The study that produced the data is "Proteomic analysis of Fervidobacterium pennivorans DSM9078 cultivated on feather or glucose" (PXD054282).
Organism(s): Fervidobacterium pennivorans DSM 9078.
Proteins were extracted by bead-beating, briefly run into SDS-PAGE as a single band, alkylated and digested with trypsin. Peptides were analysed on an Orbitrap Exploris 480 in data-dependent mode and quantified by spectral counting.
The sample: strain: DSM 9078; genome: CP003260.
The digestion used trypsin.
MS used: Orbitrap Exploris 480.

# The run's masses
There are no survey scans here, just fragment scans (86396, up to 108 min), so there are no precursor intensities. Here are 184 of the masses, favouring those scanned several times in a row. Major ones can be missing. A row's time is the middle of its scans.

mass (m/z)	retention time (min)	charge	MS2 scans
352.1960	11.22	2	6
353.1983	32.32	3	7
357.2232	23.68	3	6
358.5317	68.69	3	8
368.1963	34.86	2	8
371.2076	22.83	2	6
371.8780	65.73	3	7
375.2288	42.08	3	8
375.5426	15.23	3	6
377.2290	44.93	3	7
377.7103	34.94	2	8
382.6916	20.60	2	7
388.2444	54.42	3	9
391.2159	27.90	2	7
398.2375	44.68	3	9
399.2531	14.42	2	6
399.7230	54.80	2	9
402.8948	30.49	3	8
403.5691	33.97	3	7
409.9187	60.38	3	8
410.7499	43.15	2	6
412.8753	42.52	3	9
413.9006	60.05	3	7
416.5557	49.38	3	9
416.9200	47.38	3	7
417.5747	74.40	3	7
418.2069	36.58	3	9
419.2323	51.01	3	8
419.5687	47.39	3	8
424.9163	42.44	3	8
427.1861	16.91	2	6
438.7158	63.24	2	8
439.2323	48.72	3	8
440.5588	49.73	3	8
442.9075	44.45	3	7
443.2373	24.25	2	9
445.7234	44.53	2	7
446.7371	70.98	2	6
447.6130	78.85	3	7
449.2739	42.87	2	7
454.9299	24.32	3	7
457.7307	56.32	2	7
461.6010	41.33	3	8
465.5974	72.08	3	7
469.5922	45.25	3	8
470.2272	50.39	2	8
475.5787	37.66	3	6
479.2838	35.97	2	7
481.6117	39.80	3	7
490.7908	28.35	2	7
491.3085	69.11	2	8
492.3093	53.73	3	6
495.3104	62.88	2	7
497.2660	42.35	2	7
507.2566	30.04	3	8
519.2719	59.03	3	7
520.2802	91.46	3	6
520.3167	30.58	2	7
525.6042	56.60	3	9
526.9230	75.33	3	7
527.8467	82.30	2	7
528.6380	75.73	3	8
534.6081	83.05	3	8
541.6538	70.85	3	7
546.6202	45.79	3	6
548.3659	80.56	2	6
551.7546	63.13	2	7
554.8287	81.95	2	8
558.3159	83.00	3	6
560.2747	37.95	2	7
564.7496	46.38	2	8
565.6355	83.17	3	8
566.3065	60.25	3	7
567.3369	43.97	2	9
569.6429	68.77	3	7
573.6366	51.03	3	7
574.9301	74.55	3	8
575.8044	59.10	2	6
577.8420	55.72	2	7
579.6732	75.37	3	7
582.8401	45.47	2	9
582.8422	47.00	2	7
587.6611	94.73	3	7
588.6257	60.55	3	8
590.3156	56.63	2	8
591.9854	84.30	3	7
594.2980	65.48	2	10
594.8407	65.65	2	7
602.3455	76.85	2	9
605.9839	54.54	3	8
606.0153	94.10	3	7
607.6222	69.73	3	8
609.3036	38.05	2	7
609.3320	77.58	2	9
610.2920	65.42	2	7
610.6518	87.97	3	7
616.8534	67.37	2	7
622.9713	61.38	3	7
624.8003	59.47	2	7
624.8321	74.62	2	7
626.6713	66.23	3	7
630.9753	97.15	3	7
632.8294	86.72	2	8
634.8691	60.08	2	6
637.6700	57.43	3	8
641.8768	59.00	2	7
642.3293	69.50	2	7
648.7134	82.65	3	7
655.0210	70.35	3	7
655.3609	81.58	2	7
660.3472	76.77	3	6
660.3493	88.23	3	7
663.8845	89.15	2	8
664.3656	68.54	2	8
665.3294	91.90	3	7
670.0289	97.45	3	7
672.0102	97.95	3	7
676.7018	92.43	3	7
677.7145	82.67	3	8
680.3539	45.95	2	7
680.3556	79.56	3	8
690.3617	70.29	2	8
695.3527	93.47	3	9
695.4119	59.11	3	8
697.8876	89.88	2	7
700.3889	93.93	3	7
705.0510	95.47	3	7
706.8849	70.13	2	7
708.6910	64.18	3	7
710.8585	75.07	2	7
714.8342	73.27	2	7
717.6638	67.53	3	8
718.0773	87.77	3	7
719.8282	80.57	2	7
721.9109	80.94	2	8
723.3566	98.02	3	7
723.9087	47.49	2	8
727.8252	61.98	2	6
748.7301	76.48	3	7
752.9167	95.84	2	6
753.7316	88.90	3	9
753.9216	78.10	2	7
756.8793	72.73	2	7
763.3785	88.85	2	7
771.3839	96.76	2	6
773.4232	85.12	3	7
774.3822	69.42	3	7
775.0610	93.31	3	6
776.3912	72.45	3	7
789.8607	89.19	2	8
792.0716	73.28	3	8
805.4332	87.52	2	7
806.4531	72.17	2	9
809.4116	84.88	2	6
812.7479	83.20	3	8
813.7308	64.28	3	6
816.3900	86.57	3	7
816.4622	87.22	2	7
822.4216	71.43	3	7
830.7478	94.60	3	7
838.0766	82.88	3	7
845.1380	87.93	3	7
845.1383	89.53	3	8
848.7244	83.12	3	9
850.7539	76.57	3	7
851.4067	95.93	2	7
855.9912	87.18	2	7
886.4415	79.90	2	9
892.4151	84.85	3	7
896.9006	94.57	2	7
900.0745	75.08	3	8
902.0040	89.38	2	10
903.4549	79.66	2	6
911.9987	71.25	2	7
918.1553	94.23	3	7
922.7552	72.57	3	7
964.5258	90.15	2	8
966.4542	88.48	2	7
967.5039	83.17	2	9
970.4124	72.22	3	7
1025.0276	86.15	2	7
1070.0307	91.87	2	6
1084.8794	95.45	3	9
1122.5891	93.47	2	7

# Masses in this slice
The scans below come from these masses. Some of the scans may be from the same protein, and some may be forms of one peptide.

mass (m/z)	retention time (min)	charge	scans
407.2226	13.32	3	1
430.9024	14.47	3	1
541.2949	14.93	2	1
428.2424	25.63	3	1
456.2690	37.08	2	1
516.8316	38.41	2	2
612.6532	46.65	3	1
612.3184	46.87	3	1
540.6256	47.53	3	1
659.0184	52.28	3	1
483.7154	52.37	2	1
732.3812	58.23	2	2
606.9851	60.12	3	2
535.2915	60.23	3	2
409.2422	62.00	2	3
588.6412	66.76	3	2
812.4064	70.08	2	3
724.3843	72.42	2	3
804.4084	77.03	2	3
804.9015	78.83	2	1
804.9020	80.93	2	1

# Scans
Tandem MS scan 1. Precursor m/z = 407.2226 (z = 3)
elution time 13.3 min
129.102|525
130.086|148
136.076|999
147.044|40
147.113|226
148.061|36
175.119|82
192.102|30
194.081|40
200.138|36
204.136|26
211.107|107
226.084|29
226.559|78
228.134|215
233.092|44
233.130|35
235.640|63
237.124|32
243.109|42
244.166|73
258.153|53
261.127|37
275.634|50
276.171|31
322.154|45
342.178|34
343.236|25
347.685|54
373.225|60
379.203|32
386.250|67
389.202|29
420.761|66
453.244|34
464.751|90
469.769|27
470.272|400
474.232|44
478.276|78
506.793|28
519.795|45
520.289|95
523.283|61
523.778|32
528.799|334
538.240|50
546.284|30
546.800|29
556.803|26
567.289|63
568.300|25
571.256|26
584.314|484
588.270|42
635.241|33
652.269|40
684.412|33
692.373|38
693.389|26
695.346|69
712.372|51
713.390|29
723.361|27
Top candidate: YTDRNGRPLK
Reliability: 0.99
Could also be: n/a
Peak assignments: immonium Y (136.076), y1-H2O (129.102), y9^2 (528.799), y1 (147.113), y1-NH3 (130.086), y9-NH3^2 (520.289), y8^2 (478.276), y7^2 (420.761), y9-H2O^2 (519.795), y6 (684.412), a2 (237.124)

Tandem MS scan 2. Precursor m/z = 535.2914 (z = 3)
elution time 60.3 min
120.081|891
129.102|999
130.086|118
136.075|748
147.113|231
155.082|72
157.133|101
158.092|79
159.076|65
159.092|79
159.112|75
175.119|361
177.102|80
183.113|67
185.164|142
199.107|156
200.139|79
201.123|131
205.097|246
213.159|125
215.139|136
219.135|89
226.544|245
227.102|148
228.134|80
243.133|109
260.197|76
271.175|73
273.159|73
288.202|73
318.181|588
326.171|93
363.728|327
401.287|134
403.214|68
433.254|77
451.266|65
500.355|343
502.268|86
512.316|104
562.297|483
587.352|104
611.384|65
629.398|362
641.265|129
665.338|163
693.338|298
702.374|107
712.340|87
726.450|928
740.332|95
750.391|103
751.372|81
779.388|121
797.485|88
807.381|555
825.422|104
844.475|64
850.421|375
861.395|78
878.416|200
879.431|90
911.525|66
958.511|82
Top candidate: RLYEMNAPEVIIR
Reliability: 0.99
Could also be: n/a
Peak assignments: y6 (726.450), immonium Y (136.075), b6 (807.381), b4 (562.297), a7 (850.421), y5 (629.398), y1 (175.119), y4 (500.355), y6^2 (363.728), b5 (693.338), b7 (878.416), a5 (665.338), int. PE-CO (199.107), int. PE (227.102), int. VI-CO (185.164), y3 (401.287), int. VI (213.159), a6 (779.388), int. PEV (326.171), y7 (797.485), y1-NH3 (158.092), b7-NH3 (861.395), b3 (433.254), y2 (288.202), y2-NH3 (271.175), y8 (911.525), y5-H2O (611.384)

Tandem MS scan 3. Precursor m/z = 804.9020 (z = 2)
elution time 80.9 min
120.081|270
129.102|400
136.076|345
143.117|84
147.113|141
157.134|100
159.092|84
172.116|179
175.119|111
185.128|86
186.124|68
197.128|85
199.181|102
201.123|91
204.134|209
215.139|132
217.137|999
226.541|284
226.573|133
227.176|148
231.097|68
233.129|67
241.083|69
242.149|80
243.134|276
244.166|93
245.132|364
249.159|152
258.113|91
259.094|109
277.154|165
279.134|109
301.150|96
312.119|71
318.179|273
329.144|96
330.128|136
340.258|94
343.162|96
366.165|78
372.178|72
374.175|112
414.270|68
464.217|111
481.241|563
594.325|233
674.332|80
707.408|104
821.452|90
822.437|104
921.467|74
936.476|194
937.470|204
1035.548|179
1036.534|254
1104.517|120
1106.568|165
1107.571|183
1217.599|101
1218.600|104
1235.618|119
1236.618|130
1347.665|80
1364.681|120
Top candidate: MLQ(+0.98)EAVDNLIYNGK
Reliability: 0.80
Could also be: MLQEAVDN(+0.98)LIYNGK (0.15)
The doubt is over which residue is modified.
Peak assignments (first sequence): a2 (217.137), y4 (481.241), y1-H2O (129.102), b2 (245.132), immonium Y (136.076), int. LQ(+0.98) (243.134), y3 (318.179), y5 (594.325), y2 (204.134), y8 (936.476), y9 (1035.548), int. IY (277.154), int. IY-CO (249.159), int. LI (227.176), y1 (147.113), int. Q(+0.98)EA (330.128), int. LQ(+0.98)-CO (215.139), y11 isotope (1236.618), y12 (1364.681), y11 (1235.618), b3 (374.175), y4-NH3 (464.217), int. Q(+0.98)E (259.094), y6 (707.408), y11-NH3 (1218.600), int. LI-CO (199.181), int. DNL (343.162), int. VDN (329.144), y3-NH3 (301.150), y7 (821.452), int. LQ(+0.98)E (372.178), int. Q(+0.98)EA-H2O (312.119), int. Q(+0.98)E-H2O (241.083), y2-H2O (186.124), int. Q(+0.98)E-CO (231.097)

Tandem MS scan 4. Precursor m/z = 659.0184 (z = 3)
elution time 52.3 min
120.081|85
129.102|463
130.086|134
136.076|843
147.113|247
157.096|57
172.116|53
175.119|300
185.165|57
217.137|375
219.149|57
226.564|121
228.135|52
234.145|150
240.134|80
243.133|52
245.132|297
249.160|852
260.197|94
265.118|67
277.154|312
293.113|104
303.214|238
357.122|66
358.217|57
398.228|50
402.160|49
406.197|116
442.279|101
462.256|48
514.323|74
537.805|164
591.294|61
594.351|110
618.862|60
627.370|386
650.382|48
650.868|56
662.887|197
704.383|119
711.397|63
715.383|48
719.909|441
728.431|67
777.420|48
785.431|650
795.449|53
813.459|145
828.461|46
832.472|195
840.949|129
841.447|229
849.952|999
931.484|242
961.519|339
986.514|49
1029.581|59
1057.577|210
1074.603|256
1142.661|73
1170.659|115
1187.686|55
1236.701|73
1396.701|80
Top candidate: LYEMNAPEVIIRNEKR
Reliability: 0.99
Could also be: n/a
Peak assignments: y14^2 (849.952), a2 (249.160), immonium Y (136.076), y13^2 (785.431), y12^2 (719.909), y10^2 (627.370), b2 (277.154), y1 (175.119), y15^2 (931.484), y2 (303.214), y14-H2O^2 isotope (841.447), y11^2 (662.887), y14-H2O^2 (840.949), b3 (406.197), int. YE (293.113), y8^2 (514.323), y10-NH3 (1236.701), int. YE-CO (265.118), y12-NH3^2 (711.397), y10-NH3^2 (618.862), b12^2 (715.383)

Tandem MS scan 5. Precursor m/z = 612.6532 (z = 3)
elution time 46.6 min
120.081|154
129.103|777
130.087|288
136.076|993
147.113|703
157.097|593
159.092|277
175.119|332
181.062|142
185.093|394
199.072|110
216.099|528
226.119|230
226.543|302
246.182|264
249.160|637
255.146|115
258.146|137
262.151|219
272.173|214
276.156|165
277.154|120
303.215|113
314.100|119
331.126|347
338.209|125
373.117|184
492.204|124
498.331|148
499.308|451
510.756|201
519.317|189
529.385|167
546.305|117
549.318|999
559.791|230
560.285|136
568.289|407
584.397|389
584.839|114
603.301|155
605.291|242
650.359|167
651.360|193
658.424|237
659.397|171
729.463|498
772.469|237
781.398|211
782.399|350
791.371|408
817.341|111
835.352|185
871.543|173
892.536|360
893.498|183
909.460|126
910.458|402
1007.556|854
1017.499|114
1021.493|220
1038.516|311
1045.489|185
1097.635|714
Top candidate: LYEM(+15.99)NAPEVIIRNEK as its M+1 isotope
Reliability: 0.99
Could also be: n/a
Peak assignments: y9^2 (549.318), immonium Y (136.076), y1-H2O (129.103), y9 (1097.635), y1 (147.113), a2 (249.160), y1-NH3 (130.087), y6 (772.469), b7 (835.352), y7 (871.543), y5 (659.397), y2 (276.156), y2-H2O (258.146), b2 (277.154), y4 (546.305), y10^2 (584.839), b7-H2O (817.341)

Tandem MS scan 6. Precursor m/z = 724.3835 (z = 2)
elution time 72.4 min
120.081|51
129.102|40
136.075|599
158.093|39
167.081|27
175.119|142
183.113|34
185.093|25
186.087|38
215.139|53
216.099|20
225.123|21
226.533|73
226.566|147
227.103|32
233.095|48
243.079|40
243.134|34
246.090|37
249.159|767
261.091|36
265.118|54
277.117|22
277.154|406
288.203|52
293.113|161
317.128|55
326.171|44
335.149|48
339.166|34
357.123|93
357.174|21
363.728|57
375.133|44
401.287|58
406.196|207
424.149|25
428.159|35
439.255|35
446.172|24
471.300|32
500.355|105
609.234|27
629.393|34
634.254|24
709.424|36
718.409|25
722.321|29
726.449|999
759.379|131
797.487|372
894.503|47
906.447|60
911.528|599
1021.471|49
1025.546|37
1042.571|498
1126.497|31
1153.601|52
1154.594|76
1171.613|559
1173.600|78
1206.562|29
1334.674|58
Against scan 2, this peptide measures about 156.10 Da lighter. Recurring here: scan 2's y2, y3, y4, y5, y6, y6^2, y7 and y8. Moved by the same mass: that scan's b3 to 277.154 (b2 here), b4 to 406.196 (b3 here), b7 to 722.321 (b6 here).
Top candidate: LYEMNAPEVIIR
Reliability: 0.99
Could also be: n/a
Peak assignments: y6 (726.449), a2 (249.159), immonium Y (136.075), y8 (911.528), y10 (1171.613), y9 (1042.571), b2 (277.154), y7 (797.487), b3 (406.196), int. YE (293.113), y1 (175.119), y4 (500.355), int. EMN-H2O (357.123), y10-NH3 (1154.594), y11 (1334.674), y3 (401.287), y6^2 (363.728), int. MNA (317.128), int. YE-CO (265.118), y2 (288.203), y10-H2O (1153.601), int. EM-CO (233.095), y8-NH3 (894.503), int. EMN (375.133), int. PEV (326.171), int. EM-H2O (243.079), y1-NH3 (158.093), int. NA (186.087), int. MN (246.090), y9-NH3 (1025.546), y6-NH3 (709.424), int. EM (261.091), int. PEVI (439.255), y5 (629.393), int. PE (227.103), b6 (722.321), b5-NH3 (634.254), int. EMNA (446.172)
Further peaks fit a co-eluting peptide: ELNADFPIVDC(+57.02)R (2+), giving b2 (243.134), y2 (335.149), b3 (357.174), y6 (759.379), y7 (906.447), y8 (1021.471), y10 (1206.562)

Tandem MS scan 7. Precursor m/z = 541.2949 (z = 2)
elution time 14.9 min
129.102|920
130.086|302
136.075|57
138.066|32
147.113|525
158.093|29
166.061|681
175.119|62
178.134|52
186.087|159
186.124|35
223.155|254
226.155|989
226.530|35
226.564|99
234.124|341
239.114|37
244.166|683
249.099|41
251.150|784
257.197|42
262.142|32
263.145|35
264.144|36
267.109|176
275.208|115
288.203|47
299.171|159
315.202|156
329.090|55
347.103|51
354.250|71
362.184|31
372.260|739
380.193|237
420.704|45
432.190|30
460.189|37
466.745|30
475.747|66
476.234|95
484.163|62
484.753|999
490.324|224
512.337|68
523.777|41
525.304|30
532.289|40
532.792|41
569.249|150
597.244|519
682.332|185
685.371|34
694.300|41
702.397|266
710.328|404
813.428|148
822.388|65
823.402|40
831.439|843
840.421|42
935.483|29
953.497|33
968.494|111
Top candidate: IHEC(+57.02)GLPKK
Reliability: 0.99
Could also be: n/a
Peak assignments: y8^2 (484.753), int. PK (226.155), y1-H2O (129.102), y7 (831.439), b2 (251.150), y3 (372.260), y1 (147.113), b5 (597.244), b6 (710.328), y1-NH3 (130.086), y6 (702.397), a2 (223.155), b3 (380.193), a6 (682.332), int. HE (267.109), a5 (569.249), y7-H2O (813.428), y2 (275.208), y8 (968.494), y8-NH3^2 (476.234), y3-H2O (354.250), y8-H2O^2 (475.747), int. HEC(+57.02)G (484.163), int. EC(+57.02)G-H2O (329.090), int. EC(+57.02)G (347.103), y2-H2O (257.197), prec-H2O^2 isotope (532.792), int. HE-H2O (249.099), prec-H2O^2 (532.289), int. EC(+57.02)GL (460.189), int. HE-CO (239.114), y6-NH3 (685.371), b3-H2O (362.184), b8 (935.483)

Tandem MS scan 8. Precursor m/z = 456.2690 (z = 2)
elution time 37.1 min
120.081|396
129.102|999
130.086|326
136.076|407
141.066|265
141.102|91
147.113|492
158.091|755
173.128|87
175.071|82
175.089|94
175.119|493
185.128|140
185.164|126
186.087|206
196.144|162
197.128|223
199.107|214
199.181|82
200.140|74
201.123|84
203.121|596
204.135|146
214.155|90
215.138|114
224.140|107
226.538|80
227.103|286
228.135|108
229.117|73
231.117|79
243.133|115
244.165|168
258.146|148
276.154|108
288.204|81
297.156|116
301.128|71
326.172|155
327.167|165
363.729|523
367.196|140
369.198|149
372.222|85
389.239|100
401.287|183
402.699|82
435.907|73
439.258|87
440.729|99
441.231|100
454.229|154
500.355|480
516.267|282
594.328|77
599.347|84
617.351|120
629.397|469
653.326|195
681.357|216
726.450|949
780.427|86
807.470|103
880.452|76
Against scan 6, this peptide measures about 536.23 Da lighter. Recurring here: that scan's y1, y2, y3, y4, y5, y6 and y6^2. Shifted by that mass: that scan's b6 to 186.087 (b2 here).
Top candidate: NAPEVIIR
Reliability: 0.99
Could also be: n/a
Peak assignments: y6 (726.450), a2 (158.091), y6^2 (363.729), y1 (175.119), y4 (500.355), y5 (629.397), b2 (186.087), y3 (401.287), int. PEV (326.172), int. PEVI (439.258), y2 (288.204)

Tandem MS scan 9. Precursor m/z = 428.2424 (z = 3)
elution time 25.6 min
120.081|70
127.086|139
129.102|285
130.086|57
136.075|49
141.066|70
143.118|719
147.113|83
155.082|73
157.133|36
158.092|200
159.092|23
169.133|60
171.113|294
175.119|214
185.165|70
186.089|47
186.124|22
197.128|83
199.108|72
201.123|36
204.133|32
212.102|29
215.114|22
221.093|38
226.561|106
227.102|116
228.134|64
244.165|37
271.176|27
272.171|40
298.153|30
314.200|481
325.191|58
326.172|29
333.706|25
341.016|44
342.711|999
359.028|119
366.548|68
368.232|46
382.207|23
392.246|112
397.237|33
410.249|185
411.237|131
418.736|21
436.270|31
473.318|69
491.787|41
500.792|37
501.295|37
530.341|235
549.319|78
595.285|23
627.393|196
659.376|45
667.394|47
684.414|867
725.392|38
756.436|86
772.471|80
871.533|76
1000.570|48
Compared with scan 8, this peptide measures about 371.18 Da heavier. Recurring here: scan 8's b2. Moved by the same mass, divided by the ion's charge: scan 8's y2 to 659.376 (y5 here), y3 to 772.471 (y6 here), y4 to 871.533 (y7 here), y5 to 1000.570 (y8 here), y6^2 to 549.319 (y9^2 here).
Top candidate: NAPEVIIRNEK
Reliability: 0.90
Could also be: n/a
Peak assignments: y1-H2O (129.102), a2 (158.092), y1 (147.113), y6 (772.471), y9^2 (549.319), y7 (871.533), y9^3 (366.548), y1-NH3 (130.086), y8 (1000.570), b2 (186.089), y5 (659.376), y8-H2O^2 (491.787), y8^2 isotope (501.295), y8^2 (500.792), y7^2 (436.270)

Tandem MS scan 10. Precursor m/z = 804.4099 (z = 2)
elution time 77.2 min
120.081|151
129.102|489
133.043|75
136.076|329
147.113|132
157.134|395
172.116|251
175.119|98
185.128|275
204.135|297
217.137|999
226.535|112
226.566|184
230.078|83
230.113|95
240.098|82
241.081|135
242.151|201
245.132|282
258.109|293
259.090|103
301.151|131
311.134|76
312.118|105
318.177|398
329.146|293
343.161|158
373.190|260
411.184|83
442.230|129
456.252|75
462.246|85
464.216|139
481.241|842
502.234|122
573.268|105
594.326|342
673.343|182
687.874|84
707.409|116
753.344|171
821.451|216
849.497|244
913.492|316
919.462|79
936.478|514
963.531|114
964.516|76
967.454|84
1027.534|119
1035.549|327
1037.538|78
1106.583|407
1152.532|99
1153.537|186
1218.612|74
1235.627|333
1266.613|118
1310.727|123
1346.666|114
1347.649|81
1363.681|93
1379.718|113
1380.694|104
Top candidate: MLQEAVDNLIYNGK
Reliability: 0.99
Could also be: n/a
Peak assignments: a2 (217.137), y4 (481.241), y8 (936.478), y1-H2O (129.102), y10 (1106.583), y3 (318.177), y5 (594.326), y11 (1235.627), immonium Y (136.076), y9 (1035.549), y2 (204.135), int. QE (258.109), int. QEA (329.146), b2 (245.132), b3 (373.190), y7 (821.451), int. LQ (242.151), y12-H2O^2 (673.343), int. DNL (343.161), y4-NH3 (464.216), y1 (147.113), y3-NH3 (301.151), int. LQEA (442.230), b4 (502.234), y6 (707.409), y12-NH3 (1346.666), b5 (573.268), int. QE-CO (230.113), y12 (1363.681), int. DN (230.078), int. QE-H2O (240.098), int. QEA-H2O (311.134)

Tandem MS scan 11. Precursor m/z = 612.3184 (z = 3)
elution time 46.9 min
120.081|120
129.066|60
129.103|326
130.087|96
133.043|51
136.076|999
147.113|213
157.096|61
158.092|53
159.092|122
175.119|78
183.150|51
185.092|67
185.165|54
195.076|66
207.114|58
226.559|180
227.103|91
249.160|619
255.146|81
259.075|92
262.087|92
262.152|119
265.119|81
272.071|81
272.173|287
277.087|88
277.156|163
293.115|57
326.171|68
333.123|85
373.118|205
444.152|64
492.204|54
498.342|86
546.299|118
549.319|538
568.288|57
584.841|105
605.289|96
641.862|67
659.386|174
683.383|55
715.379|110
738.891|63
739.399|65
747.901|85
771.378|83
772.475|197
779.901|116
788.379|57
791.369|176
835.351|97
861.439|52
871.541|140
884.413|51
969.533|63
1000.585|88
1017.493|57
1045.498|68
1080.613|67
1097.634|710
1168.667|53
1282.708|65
Against scan 4, this peptide measures about 140.10 Da lighter. Shared peaks include that scan's b2. Shifted by that mass, divided by the ion's charge: scan 4's y13^2 to 715.379 (y12^2 here), y14^2 to 779.901 (y13^2 here), y15^2 to 861.439 (y14^2 here).
Top candidate: LYEM(+15.99)NAPEVIIRNEK
Reliability: 0.99
Could also be: n/a
Peak assignments: immonium Y (136.076), y9 (1097.634), a2 (249.160), y9^2 (549.319), y1-H2O (129.103), y1 (147.113), y6 (772.475), y5 (659.386), b2 (277.156), y7 (871.541), y4 (546.299), y13^2 (779.901), y12^2 (715.379), y10^2 (584.841), y1-NH3 (130.087), int. M(+15.99)N (262.087), int. EM(+15.99)-H2O (259.075), int. PE (227.103), int. EM(+15.99) (277.087), y8 (1000.585), int. M(+15.99)NA (333.123), y13-CH4SO^2 (747.901), int. YE-CO (265.119), int. PEV (326.171), y11^2 (641.862), y9-NH3 (1080.613), y11 (1282.708), int. YE (293.115), y12-CH4SO^2 (683.383), y10 (1168.667), y14^2 (861.439)

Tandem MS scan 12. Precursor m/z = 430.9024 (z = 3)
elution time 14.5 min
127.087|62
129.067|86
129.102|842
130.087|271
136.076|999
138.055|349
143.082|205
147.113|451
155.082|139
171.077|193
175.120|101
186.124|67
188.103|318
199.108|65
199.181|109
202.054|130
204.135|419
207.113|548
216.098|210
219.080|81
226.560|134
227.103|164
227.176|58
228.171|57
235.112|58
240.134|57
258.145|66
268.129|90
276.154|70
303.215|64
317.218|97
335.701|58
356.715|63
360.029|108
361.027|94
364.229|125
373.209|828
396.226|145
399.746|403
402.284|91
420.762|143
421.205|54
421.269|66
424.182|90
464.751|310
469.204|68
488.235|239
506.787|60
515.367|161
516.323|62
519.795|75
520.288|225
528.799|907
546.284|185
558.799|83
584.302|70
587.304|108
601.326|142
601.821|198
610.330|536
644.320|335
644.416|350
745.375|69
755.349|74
Relative to scan 1, this peptide measures about 71.04 Da heavier. Recurring here: scan 1's y1, y7^2 and y9^2.
Top candidate: AYTDRNGRPLK
Reliability: 0.80
Could also be: n/a
Peak assignments: immonium Y (136.076), y9^2 (528.799), y1-H2O (129.102), a2 (207.113), y10^2 (610.330), y1 (147.113), y1-NH3 (130.087), y9-NH3^2 (520.288), y10-NH3^2 (601.821), y7^2 (420.762), y10-H2O^2 (601.326), y9-H2O^2 (519.795)
Further peaks fit a co-eluting peptide: NTGVDPEK (2+), giving b2 (216.098), y2 (276.154), y3 (373.209), y4 (488.235), y5 (587.304), y7 (745.375)

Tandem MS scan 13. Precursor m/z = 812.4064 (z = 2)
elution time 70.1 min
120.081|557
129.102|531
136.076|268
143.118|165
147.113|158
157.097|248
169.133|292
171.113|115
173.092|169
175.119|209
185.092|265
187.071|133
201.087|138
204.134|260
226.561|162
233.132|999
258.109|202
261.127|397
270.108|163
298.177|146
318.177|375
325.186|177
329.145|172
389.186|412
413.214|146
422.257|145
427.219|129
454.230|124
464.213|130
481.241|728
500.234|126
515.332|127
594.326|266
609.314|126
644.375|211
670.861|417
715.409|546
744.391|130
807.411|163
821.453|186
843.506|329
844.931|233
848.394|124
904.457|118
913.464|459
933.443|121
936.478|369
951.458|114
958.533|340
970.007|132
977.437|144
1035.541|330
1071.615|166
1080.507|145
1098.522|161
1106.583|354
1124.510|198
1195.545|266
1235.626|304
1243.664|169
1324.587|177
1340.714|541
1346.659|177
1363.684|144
Compared with scan 10, the neutral mass is about 15.99 Da heavier. Recurring here: that scan's y4, y5, y7, y8, y9, y10, y11 and y12. Moved by the same mass: scan 10's b2 to 261.127, b3 to 389.186.
Top candidate: M(+15.99)LQEAVDNLIYNGK
Reliability: 0.99
Could also be: n/a
Peak assignments: a2 (233.132), y4 (481.241), y1-H2O (129.102), b3 (389.186), b2 (261.127), y3 (318.177), y8 (936.478), y10 (1106.583), y9 (1035.541), y11 (1235.626), immonium Y (136.076), y5 (594.326), y2 (204.134), y7 (821.453), b3-CH4SO (325.186), y12-NH3 (1346.659), int. QEA (329.145), y1 (147.113), y12 (1363.684), y4-NH3 (464.213), y11-H2O^2 (609.314), b4-CH4SO (454.230)

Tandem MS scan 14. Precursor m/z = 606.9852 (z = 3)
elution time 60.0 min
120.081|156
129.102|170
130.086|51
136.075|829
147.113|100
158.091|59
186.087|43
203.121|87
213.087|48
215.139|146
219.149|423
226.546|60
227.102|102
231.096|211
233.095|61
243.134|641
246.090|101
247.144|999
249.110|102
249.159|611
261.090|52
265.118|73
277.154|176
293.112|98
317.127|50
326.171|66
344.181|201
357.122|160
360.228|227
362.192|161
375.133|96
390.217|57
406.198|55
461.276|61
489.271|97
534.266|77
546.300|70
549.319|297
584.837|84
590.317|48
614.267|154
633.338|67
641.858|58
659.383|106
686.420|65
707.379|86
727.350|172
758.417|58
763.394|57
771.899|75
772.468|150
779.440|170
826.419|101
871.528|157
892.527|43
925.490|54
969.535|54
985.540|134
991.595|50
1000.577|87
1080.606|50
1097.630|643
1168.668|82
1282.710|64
Relative to scan 11, this peptide measures about 16.00 Da lighter. The peaks in common include scan 11's y7, y8, y9, y9^2, y10, y10^2, y11 and y11^2. Shifted by that mass, divided by the ion's charge: that scan's y12^2 to 707.379, y13^2 to 771.899.
Top candidate: LYEMNAPEVIIRNEK
Reliability: 0.99
Could also be: n/a
Peak assignments: immonium Y (136.075), y9 (1097.630), a2 (249.159), y9^2 (549.319), b2 (277.154), y1-H2O (129.102), int. EMN-H2O (357.122), y7 (871.528), y6 (772.468), y5 (659.383), y1 (147.113), int. EMN (375.133), y8 (1000.577), y12^2 (707.379), y10^2 (584.837), y10 (1168.668), y13^2 (771.899), y4 (546.300), int. PEV (326.171), y11 (1282.710), y11^2 (641.858), b13-H2O^2 (763.394), b3 (406.198), y1-NH3 (130.086), int. MNA (317.127), y9-NH3 (1080.606)
Further peaks fit a co-eluting peptide: HFGSANLVVLPADHLVK (3+), giving b6 (614.267), b7 (727.350), y7 (779.440), b8 (826.419), y8 (892.527), b9 (925.490), y9 (991.595)

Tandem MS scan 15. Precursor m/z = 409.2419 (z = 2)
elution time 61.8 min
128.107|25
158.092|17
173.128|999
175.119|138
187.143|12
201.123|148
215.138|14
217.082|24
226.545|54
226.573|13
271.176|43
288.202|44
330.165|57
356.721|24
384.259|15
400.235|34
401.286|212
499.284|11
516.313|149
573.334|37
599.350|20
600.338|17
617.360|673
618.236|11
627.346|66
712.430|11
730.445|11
Top candidate: SLTDLIR
Reliability: 0.99
Could also be: n/a
Peak assignments: a2 (173.128), y5 (617.360), y3 (401.286), y4 (516.313), b2 (201.123), y1 (175.119), int. LTD (330.165), y2 (288.202), y2-NH3 (271.176), prec-H2O^2 (400.235), y6-H2O^2 (356.721), int. TD (217.082), y5-H2O (599.350), y1-NH3 (158.092), y5-NH3 (600.338), y3-NH3 (384.259), int. LT (215.138), int. LT-CO (187.143), y6-H2O (712.430), y4-NH3 (499.284), y6 (730.445)

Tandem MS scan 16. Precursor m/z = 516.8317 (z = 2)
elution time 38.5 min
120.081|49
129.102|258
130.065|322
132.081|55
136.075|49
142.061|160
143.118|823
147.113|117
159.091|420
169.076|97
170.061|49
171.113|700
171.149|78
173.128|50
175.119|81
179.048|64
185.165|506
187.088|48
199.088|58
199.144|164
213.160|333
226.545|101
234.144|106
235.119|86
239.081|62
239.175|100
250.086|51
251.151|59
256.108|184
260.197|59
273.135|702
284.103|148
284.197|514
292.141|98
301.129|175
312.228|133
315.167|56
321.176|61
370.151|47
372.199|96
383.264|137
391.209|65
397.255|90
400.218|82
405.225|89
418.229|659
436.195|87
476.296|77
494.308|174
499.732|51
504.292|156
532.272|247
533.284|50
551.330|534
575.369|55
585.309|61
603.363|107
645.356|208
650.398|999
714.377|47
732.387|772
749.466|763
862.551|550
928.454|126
Top candidate: AVIVVGPHLK
Reliability: 0.99
Could also be: n/a
Peak assignments: y6 (650.398), a2 (143.118), y7 (749.466), b2 (171.113), y8 (862.551), y5 (551.330), b3 (284.197), int. VI-CO (185.165), int. VI (213.160), y1-H2O (129.102), y4 (494.308), int. VV (199.144), b4 (383.264), int. VIV (312.228), y1 (147.113), int. GPH (292.141), y3 (397.255), int. GPHL (405.225), int. PH (235.119), int. VV-CO (171.149), y4-H2O (476.296), int. VGPH (391.209), int. HL (251.151), y2 (260.197)

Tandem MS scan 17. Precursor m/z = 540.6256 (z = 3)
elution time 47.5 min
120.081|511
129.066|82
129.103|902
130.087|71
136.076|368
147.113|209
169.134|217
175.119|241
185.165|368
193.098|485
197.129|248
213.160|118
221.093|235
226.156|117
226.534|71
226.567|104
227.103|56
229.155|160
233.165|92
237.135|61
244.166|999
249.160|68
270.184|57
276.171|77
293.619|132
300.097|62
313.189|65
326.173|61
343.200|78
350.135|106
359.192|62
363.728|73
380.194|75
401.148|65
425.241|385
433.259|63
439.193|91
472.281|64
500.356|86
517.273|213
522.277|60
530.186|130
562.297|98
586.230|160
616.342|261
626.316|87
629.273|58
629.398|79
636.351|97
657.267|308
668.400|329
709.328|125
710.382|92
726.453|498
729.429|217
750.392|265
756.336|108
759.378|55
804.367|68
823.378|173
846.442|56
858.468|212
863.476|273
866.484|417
Relative to scan 2, this peptide measures about 16.00 Da heavier. Shared peaks include scan 2's b3, b4, y1, y4, y5, y6 and y6^2. Shifted by that mass: that scan's b5 to 709.328, b6 to 823.378.
Top candidate: RLYEM(+15.99)NAPEVIIR
Reliability: 0.99
Could also be: n/a
Peak assignments: y6 (726.453), immonium Y (136.076), y1 (175.119), b6 (823.378), b5 (709.328), b4 (562.297), b7-NH3^2 (439.193), y4 (500.356), y5 (629.398), y6^2 (363.728), b3 (433.259), b6-CH4SO (759.378)
Further peaks fit a co-eluting peptide: HVSDM(+15.99)AVLNANYLR (3+), giving b2 (237.135), b5 (586.230), y5 (636.351), b6 (657.267), y6 (750.392), b7 (756.336), y7 (863.476)

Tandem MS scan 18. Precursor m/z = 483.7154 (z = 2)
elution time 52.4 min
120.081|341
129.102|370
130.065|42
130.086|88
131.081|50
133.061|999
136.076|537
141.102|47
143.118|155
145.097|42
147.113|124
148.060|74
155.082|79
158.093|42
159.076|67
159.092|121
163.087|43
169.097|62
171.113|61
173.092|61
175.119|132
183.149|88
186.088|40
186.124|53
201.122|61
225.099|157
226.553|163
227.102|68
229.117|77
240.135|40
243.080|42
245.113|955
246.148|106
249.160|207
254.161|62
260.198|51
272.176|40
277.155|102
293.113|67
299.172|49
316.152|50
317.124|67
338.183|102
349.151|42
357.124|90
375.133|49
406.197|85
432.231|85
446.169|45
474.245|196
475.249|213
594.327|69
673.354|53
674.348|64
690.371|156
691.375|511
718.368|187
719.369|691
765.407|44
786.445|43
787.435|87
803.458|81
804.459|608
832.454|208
Relative to scan 6, the neutral mass is about 481.34 Da lighter. Recurring here: scan 6's b2 and b3. Shifted by that mass: that scan's y5 to 148.060 (y1 here), y6 to 245.113 (y2 here), y7 to 316.152 (y3 here).
Top candidate: LYEMNAPE
Reliability: 0.95
Could also be: n/a
Peak assignments: y2 (245.113), immonium Y (136.076), a2 (249.160), b2 (277.155), int. EMN-H2O (357.124), b3 (406.197), y1 (148.060), y2-H2O (227.102), y3 (316.152), int. EMN (375.133), int. EMNA (446.169)

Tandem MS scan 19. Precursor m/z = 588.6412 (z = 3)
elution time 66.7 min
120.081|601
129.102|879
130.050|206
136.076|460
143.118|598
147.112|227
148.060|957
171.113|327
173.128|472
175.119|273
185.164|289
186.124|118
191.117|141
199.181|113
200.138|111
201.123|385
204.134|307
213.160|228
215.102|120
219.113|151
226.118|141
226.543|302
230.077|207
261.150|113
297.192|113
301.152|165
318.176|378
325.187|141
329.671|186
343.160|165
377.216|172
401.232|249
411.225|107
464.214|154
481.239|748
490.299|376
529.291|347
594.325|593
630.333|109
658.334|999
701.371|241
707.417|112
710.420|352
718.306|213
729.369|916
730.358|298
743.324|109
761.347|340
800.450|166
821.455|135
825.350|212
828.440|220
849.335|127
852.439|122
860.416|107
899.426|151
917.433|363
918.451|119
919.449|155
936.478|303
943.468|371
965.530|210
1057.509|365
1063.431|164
Against scan 10, the neutral mass is about 156.10 Da heavier. Recurring here: scan 10's y1, y2, y3, y4, y5, y7 and y8. Moved by the same mass: scan 10's b2 to 401.232 (b3 here), b3 to 529.291 (b4 here), b4 to 658.334 (b5 here), b5 to 729.369 (b6 here).
Top candidate: RMLQEAVDNLIYNGK
Reliability: 0.99
Could also be: n/a
Peak assignments: b5 (658.334), b6 (729.369), y1-H2O (129.102), y4 (481.239), int. AV-CO (143.118), y5 (594.325), immonium Y (136.076), b3^2 (201.123), y3 (318.176), b8 (943.468), b9 (1057.509), b4 (529.291), int. AV (171.113), y2 (204.134), y8 (936.478), b3 (401.232), a6 (701.371), y1 (147.112), b7 (828.440), int. DN (230.077), b5^2 (329.671), a7 (800.450), y3-NH3 (301.152), int. DNL (343.160), y8-NH3 (919.449), y4-NH3 (464.214), y7 (821.455), int. VD (215.102), y2-H2O (186.124), y7^2 (411.225)

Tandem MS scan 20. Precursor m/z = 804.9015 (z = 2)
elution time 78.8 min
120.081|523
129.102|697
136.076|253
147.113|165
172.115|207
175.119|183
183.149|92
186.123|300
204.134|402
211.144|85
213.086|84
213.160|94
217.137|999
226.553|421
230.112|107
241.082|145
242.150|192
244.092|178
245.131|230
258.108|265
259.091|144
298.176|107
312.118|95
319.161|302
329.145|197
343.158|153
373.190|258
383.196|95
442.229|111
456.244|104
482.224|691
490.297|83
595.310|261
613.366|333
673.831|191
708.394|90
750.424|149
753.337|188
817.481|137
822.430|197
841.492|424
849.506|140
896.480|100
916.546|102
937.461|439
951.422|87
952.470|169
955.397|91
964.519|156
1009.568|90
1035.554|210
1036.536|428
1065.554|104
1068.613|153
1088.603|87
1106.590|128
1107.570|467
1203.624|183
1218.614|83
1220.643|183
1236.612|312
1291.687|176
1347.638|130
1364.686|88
Relative to scan 10, the neutral mass is about 0.98 Da heavier. The peaks in common include that scan's b2, b3, y1 and y2. Shifted by that mass: that scan's y3 to 319.161, y4 to 482.224, y5 to 595.310, y6 to 708.394, y7 to 822.430.
Top candidate: MLQEAVDNLIYN(+0.98)GK
Reliability: 0.99
Could also be: n/a
Peak assignments: a2 (217.137), y1-H2O (129.102), y4 (482.224), y10 (1107.570), y8 (937.461), y9 (1036.536), y2 (204.134), y11 (1236.612), y3 (319.161), y2-H2O (186.123), int. QE (258.108), y5 (595.310), b3 (373.190), immonium Y (136.076), b2 (245.131), int. QEA (329.145), y7 (822.430), int. LQ (242.150), y12-H2O^2 (673.831), y1 (147.113), y12-NH3 (1347.638), int. LQEA (442.229), int. QE-CO (230.112), int. DNLI (456.244), y6 (708.394), y11-H2O (1218.614)

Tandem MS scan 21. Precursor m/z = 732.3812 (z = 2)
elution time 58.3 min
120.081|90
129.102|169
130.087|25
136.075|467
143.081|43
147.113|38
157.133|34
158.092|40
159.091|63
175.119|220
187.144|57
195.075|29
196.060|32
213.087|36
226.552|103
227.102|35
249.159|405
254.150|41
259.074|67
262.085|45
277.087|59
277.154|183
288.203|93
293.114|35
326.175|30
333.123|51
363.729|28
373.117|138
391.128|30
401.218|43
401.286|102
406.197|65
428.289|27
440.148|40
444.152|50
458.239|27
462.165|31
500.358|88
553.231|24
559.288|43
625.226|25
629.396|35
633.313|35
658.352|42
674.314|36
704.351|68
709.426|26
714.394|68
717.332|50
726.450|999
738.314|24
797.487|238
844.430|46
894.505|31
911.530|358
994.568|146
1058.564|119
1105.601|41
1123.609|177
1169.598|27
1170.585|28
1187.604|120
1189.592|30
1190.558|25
Compared with scan 6, this peptide measures about 16.00 Da heavier. Shared peaks include scan 6's y2, y3, y4, y5, y6, y6^2, y7 and y8. Moved by the same mass: that scan's b6 to 738.314, y9 to 1058.564, y10 to 1187.604.
Top candidate: LYEM(+15.99)NAPEVIIR
Reliability: 0.99
Could also be: n/a
Peak assignments: y6 (726.450), immonium Y (136.075), a2 (249.159), y8 (911.530), y7 (797.487), y1 (175.119), b2 (277.154), y10-CH4SO (1123.609), y9-CH4SO (994.568), int. EM(+15.99)N-H2O (373.117), y10 (1187.604), y9 (1058.564), y3 (401.286), y2 (288.203), y4 (500.358), int. EM(+15.99)-H2O (259.074), b3 (406.197), int. EM(+15.99) (277.087), int. M(+15.99)NA (333.123), int. M(+15.99)N (262.085), int. YEM(+15.99) (440.148), y1-NH3 (158.092), b6-CH4SO (674.314), y5 (629.396), int. YE (293.114), int. PE (227.102), int. EM(+15.99)NA (462.165), y8-NH3 (894.505), int. EM(+15.99)N (391.128), y10-NH3 (1170.585), y6^2 (363.729), y10-H2O (1169.598), y6-NH3 (709.426), b6 (738.314), b4 (553.231)

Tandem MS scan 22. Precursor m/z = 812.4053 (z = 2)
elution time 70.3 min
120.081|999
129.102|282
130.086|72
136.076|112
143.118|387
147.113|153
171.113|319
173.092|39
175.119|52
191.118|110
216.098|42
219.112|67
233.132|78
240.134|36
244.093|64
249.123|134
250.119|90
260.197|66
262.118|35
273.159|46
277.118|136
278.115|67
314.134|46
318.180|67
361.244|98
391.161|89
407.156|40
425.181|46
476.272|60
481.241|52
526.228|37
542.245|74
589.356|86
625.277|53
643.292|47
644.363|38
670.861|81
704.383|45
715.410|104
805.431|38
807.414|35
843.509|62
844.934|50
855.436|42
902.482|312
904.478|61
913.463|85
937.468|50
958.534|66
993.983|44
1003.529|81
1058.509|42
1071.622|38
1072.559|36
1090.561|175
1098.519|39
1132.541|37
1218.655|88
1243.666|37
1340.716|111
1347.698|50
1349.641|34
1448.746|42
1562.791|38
The same precursor as scan 13 and at about the same time. The peaks in common include scan 13's y1, y3 and y4.
Top candidate: M(+15.99)LQEAVDNLIYNGK
Reliability: 0.60
Could also be: n/a
Peak assignments: y1-H2O (129.102), y1 (147.113), immonium Y (136.076), a2 (233.132), y1-NH3 (130.086), y3 (318.180), y4 (481.241)
Further peaks fit a co-eluting peptide: VAFENYFNTEKSTPTDLDTLK (3+), giving b2 (171.113), y2 (260.197), y3 (361.244), y4 (476.272), y5 (589.356), y6 (704.383), y7 (805.431), y8 (902.482), y9 (1003.529), y10 (1090.561), y11 (1218.655), y12 (1347.698), y13 (1448.746), y14 (1562.791)

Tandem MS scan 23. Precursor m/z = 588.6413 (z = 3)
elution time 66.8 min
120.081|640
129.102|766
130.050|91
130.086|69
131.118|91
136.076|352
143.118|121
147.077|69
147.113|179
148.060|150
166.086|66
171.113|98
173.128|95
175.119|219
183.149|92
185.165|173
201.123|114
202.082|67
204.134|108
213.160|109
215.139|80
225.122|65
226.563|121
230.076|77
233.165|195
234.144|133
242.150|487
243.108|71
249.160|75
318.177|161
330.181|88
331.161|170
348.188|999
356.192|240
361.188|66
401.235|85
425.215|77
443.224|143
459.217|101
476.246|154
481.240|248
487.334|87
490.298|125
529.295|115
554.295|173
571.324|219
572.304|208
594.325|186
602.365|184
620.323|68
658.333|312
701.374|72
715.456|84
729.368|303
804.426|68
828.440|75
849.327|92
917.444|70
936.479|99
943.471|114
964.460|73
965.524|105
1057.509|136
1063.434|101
The same precursor as scan 19 and at about the same time. The peaks in common include that scan's b8, b9, y1, y2, y3, y4, y5 and y8.
Top candidate: RMLQEAVDNLIYNGK
Reliability: 0.99
Could also be: n/a
Peak assignments: y1-H2O (129.102), immonium Y (136.076), b5 (658.333), b6 (729.368), y4 (481.240), y5 (594.325), y1 (147.113), y3 (318.177), b9 (1057.509), b4 (529.295), b8 (943.471), y2 (204.134), y8 (936.479), b3 (401.235), b7 (828.440), a6 (701.374), y1-NH3 (130.086), y7-NH3 (804.426)

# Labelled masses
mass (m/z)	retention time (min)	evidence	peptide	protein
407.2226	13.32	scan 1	YTDRNGRPLK	rpoC
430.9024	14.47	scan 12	AYTDRNGRPLK (uncertain)	rpoC, if the peptide is right
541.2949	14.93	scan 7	IHEC(+57.02)GLPKK	rpoC
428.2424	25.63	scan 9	NAPEVIIRNEK	rpoC
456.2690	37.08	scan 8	NAPEVIIR	rpoC
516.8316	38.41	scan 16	AVIVVGPHLK	rpoC
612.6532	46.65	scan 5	LYEM(+15.99)NAPEVIIRNEK as its M+1 isotope	rpoC
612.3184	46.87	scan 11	LYEM(+15.99)NAPEVIIRNEK	rpoC
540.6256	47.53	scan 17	RLYEM(+15.99)NAPEVIIR	rpoC
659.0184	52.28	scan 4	LYEMNAPEVIIRNEKR	rpoC
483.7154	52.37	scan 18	LYEMNAPE	rpoC
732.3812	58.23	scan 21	LYEM(+15.99)NAPEVIIR	rpoC
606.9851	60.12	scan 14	LYEMNAPEVIIRNEK	rpoC
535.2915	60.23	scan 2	RLYEMNAPEVIIR	rpoC
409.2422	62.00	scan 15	SLTDLIR	rpoC
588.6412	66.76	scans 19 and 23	RMLQEAVDNLIYNGK	rpoC
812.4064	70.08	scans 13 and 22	M(+15.99)LQEAVDNLIYNGK	rpoC
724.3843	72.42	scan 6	LYEMNAPEVIIR	rpoC
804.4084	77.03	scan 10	MLQEAVDNLIYNGK	rpoC
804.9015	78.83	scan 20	MLQEAVDNLIYN(+0.98)GK	rpoC
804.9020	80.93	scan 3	MLQ(+0.98)EAVDNLIYNGK (site uncertain)	rpoC

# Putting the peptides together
- Scans 1, 2, 3, 4, 5, 6, 7, 8, 9, 10, 11, 13, 14, 15, 16, 17, 18, 19, 20, 21 and 23: 13 peptides of DNA-directed RNA polymerase subunit beta' (rpoC, H9UF08). These scans cover residues 564-594, 599-615 and 636-654 of its 1650 residues. Scans 12 and 22 may belong here too.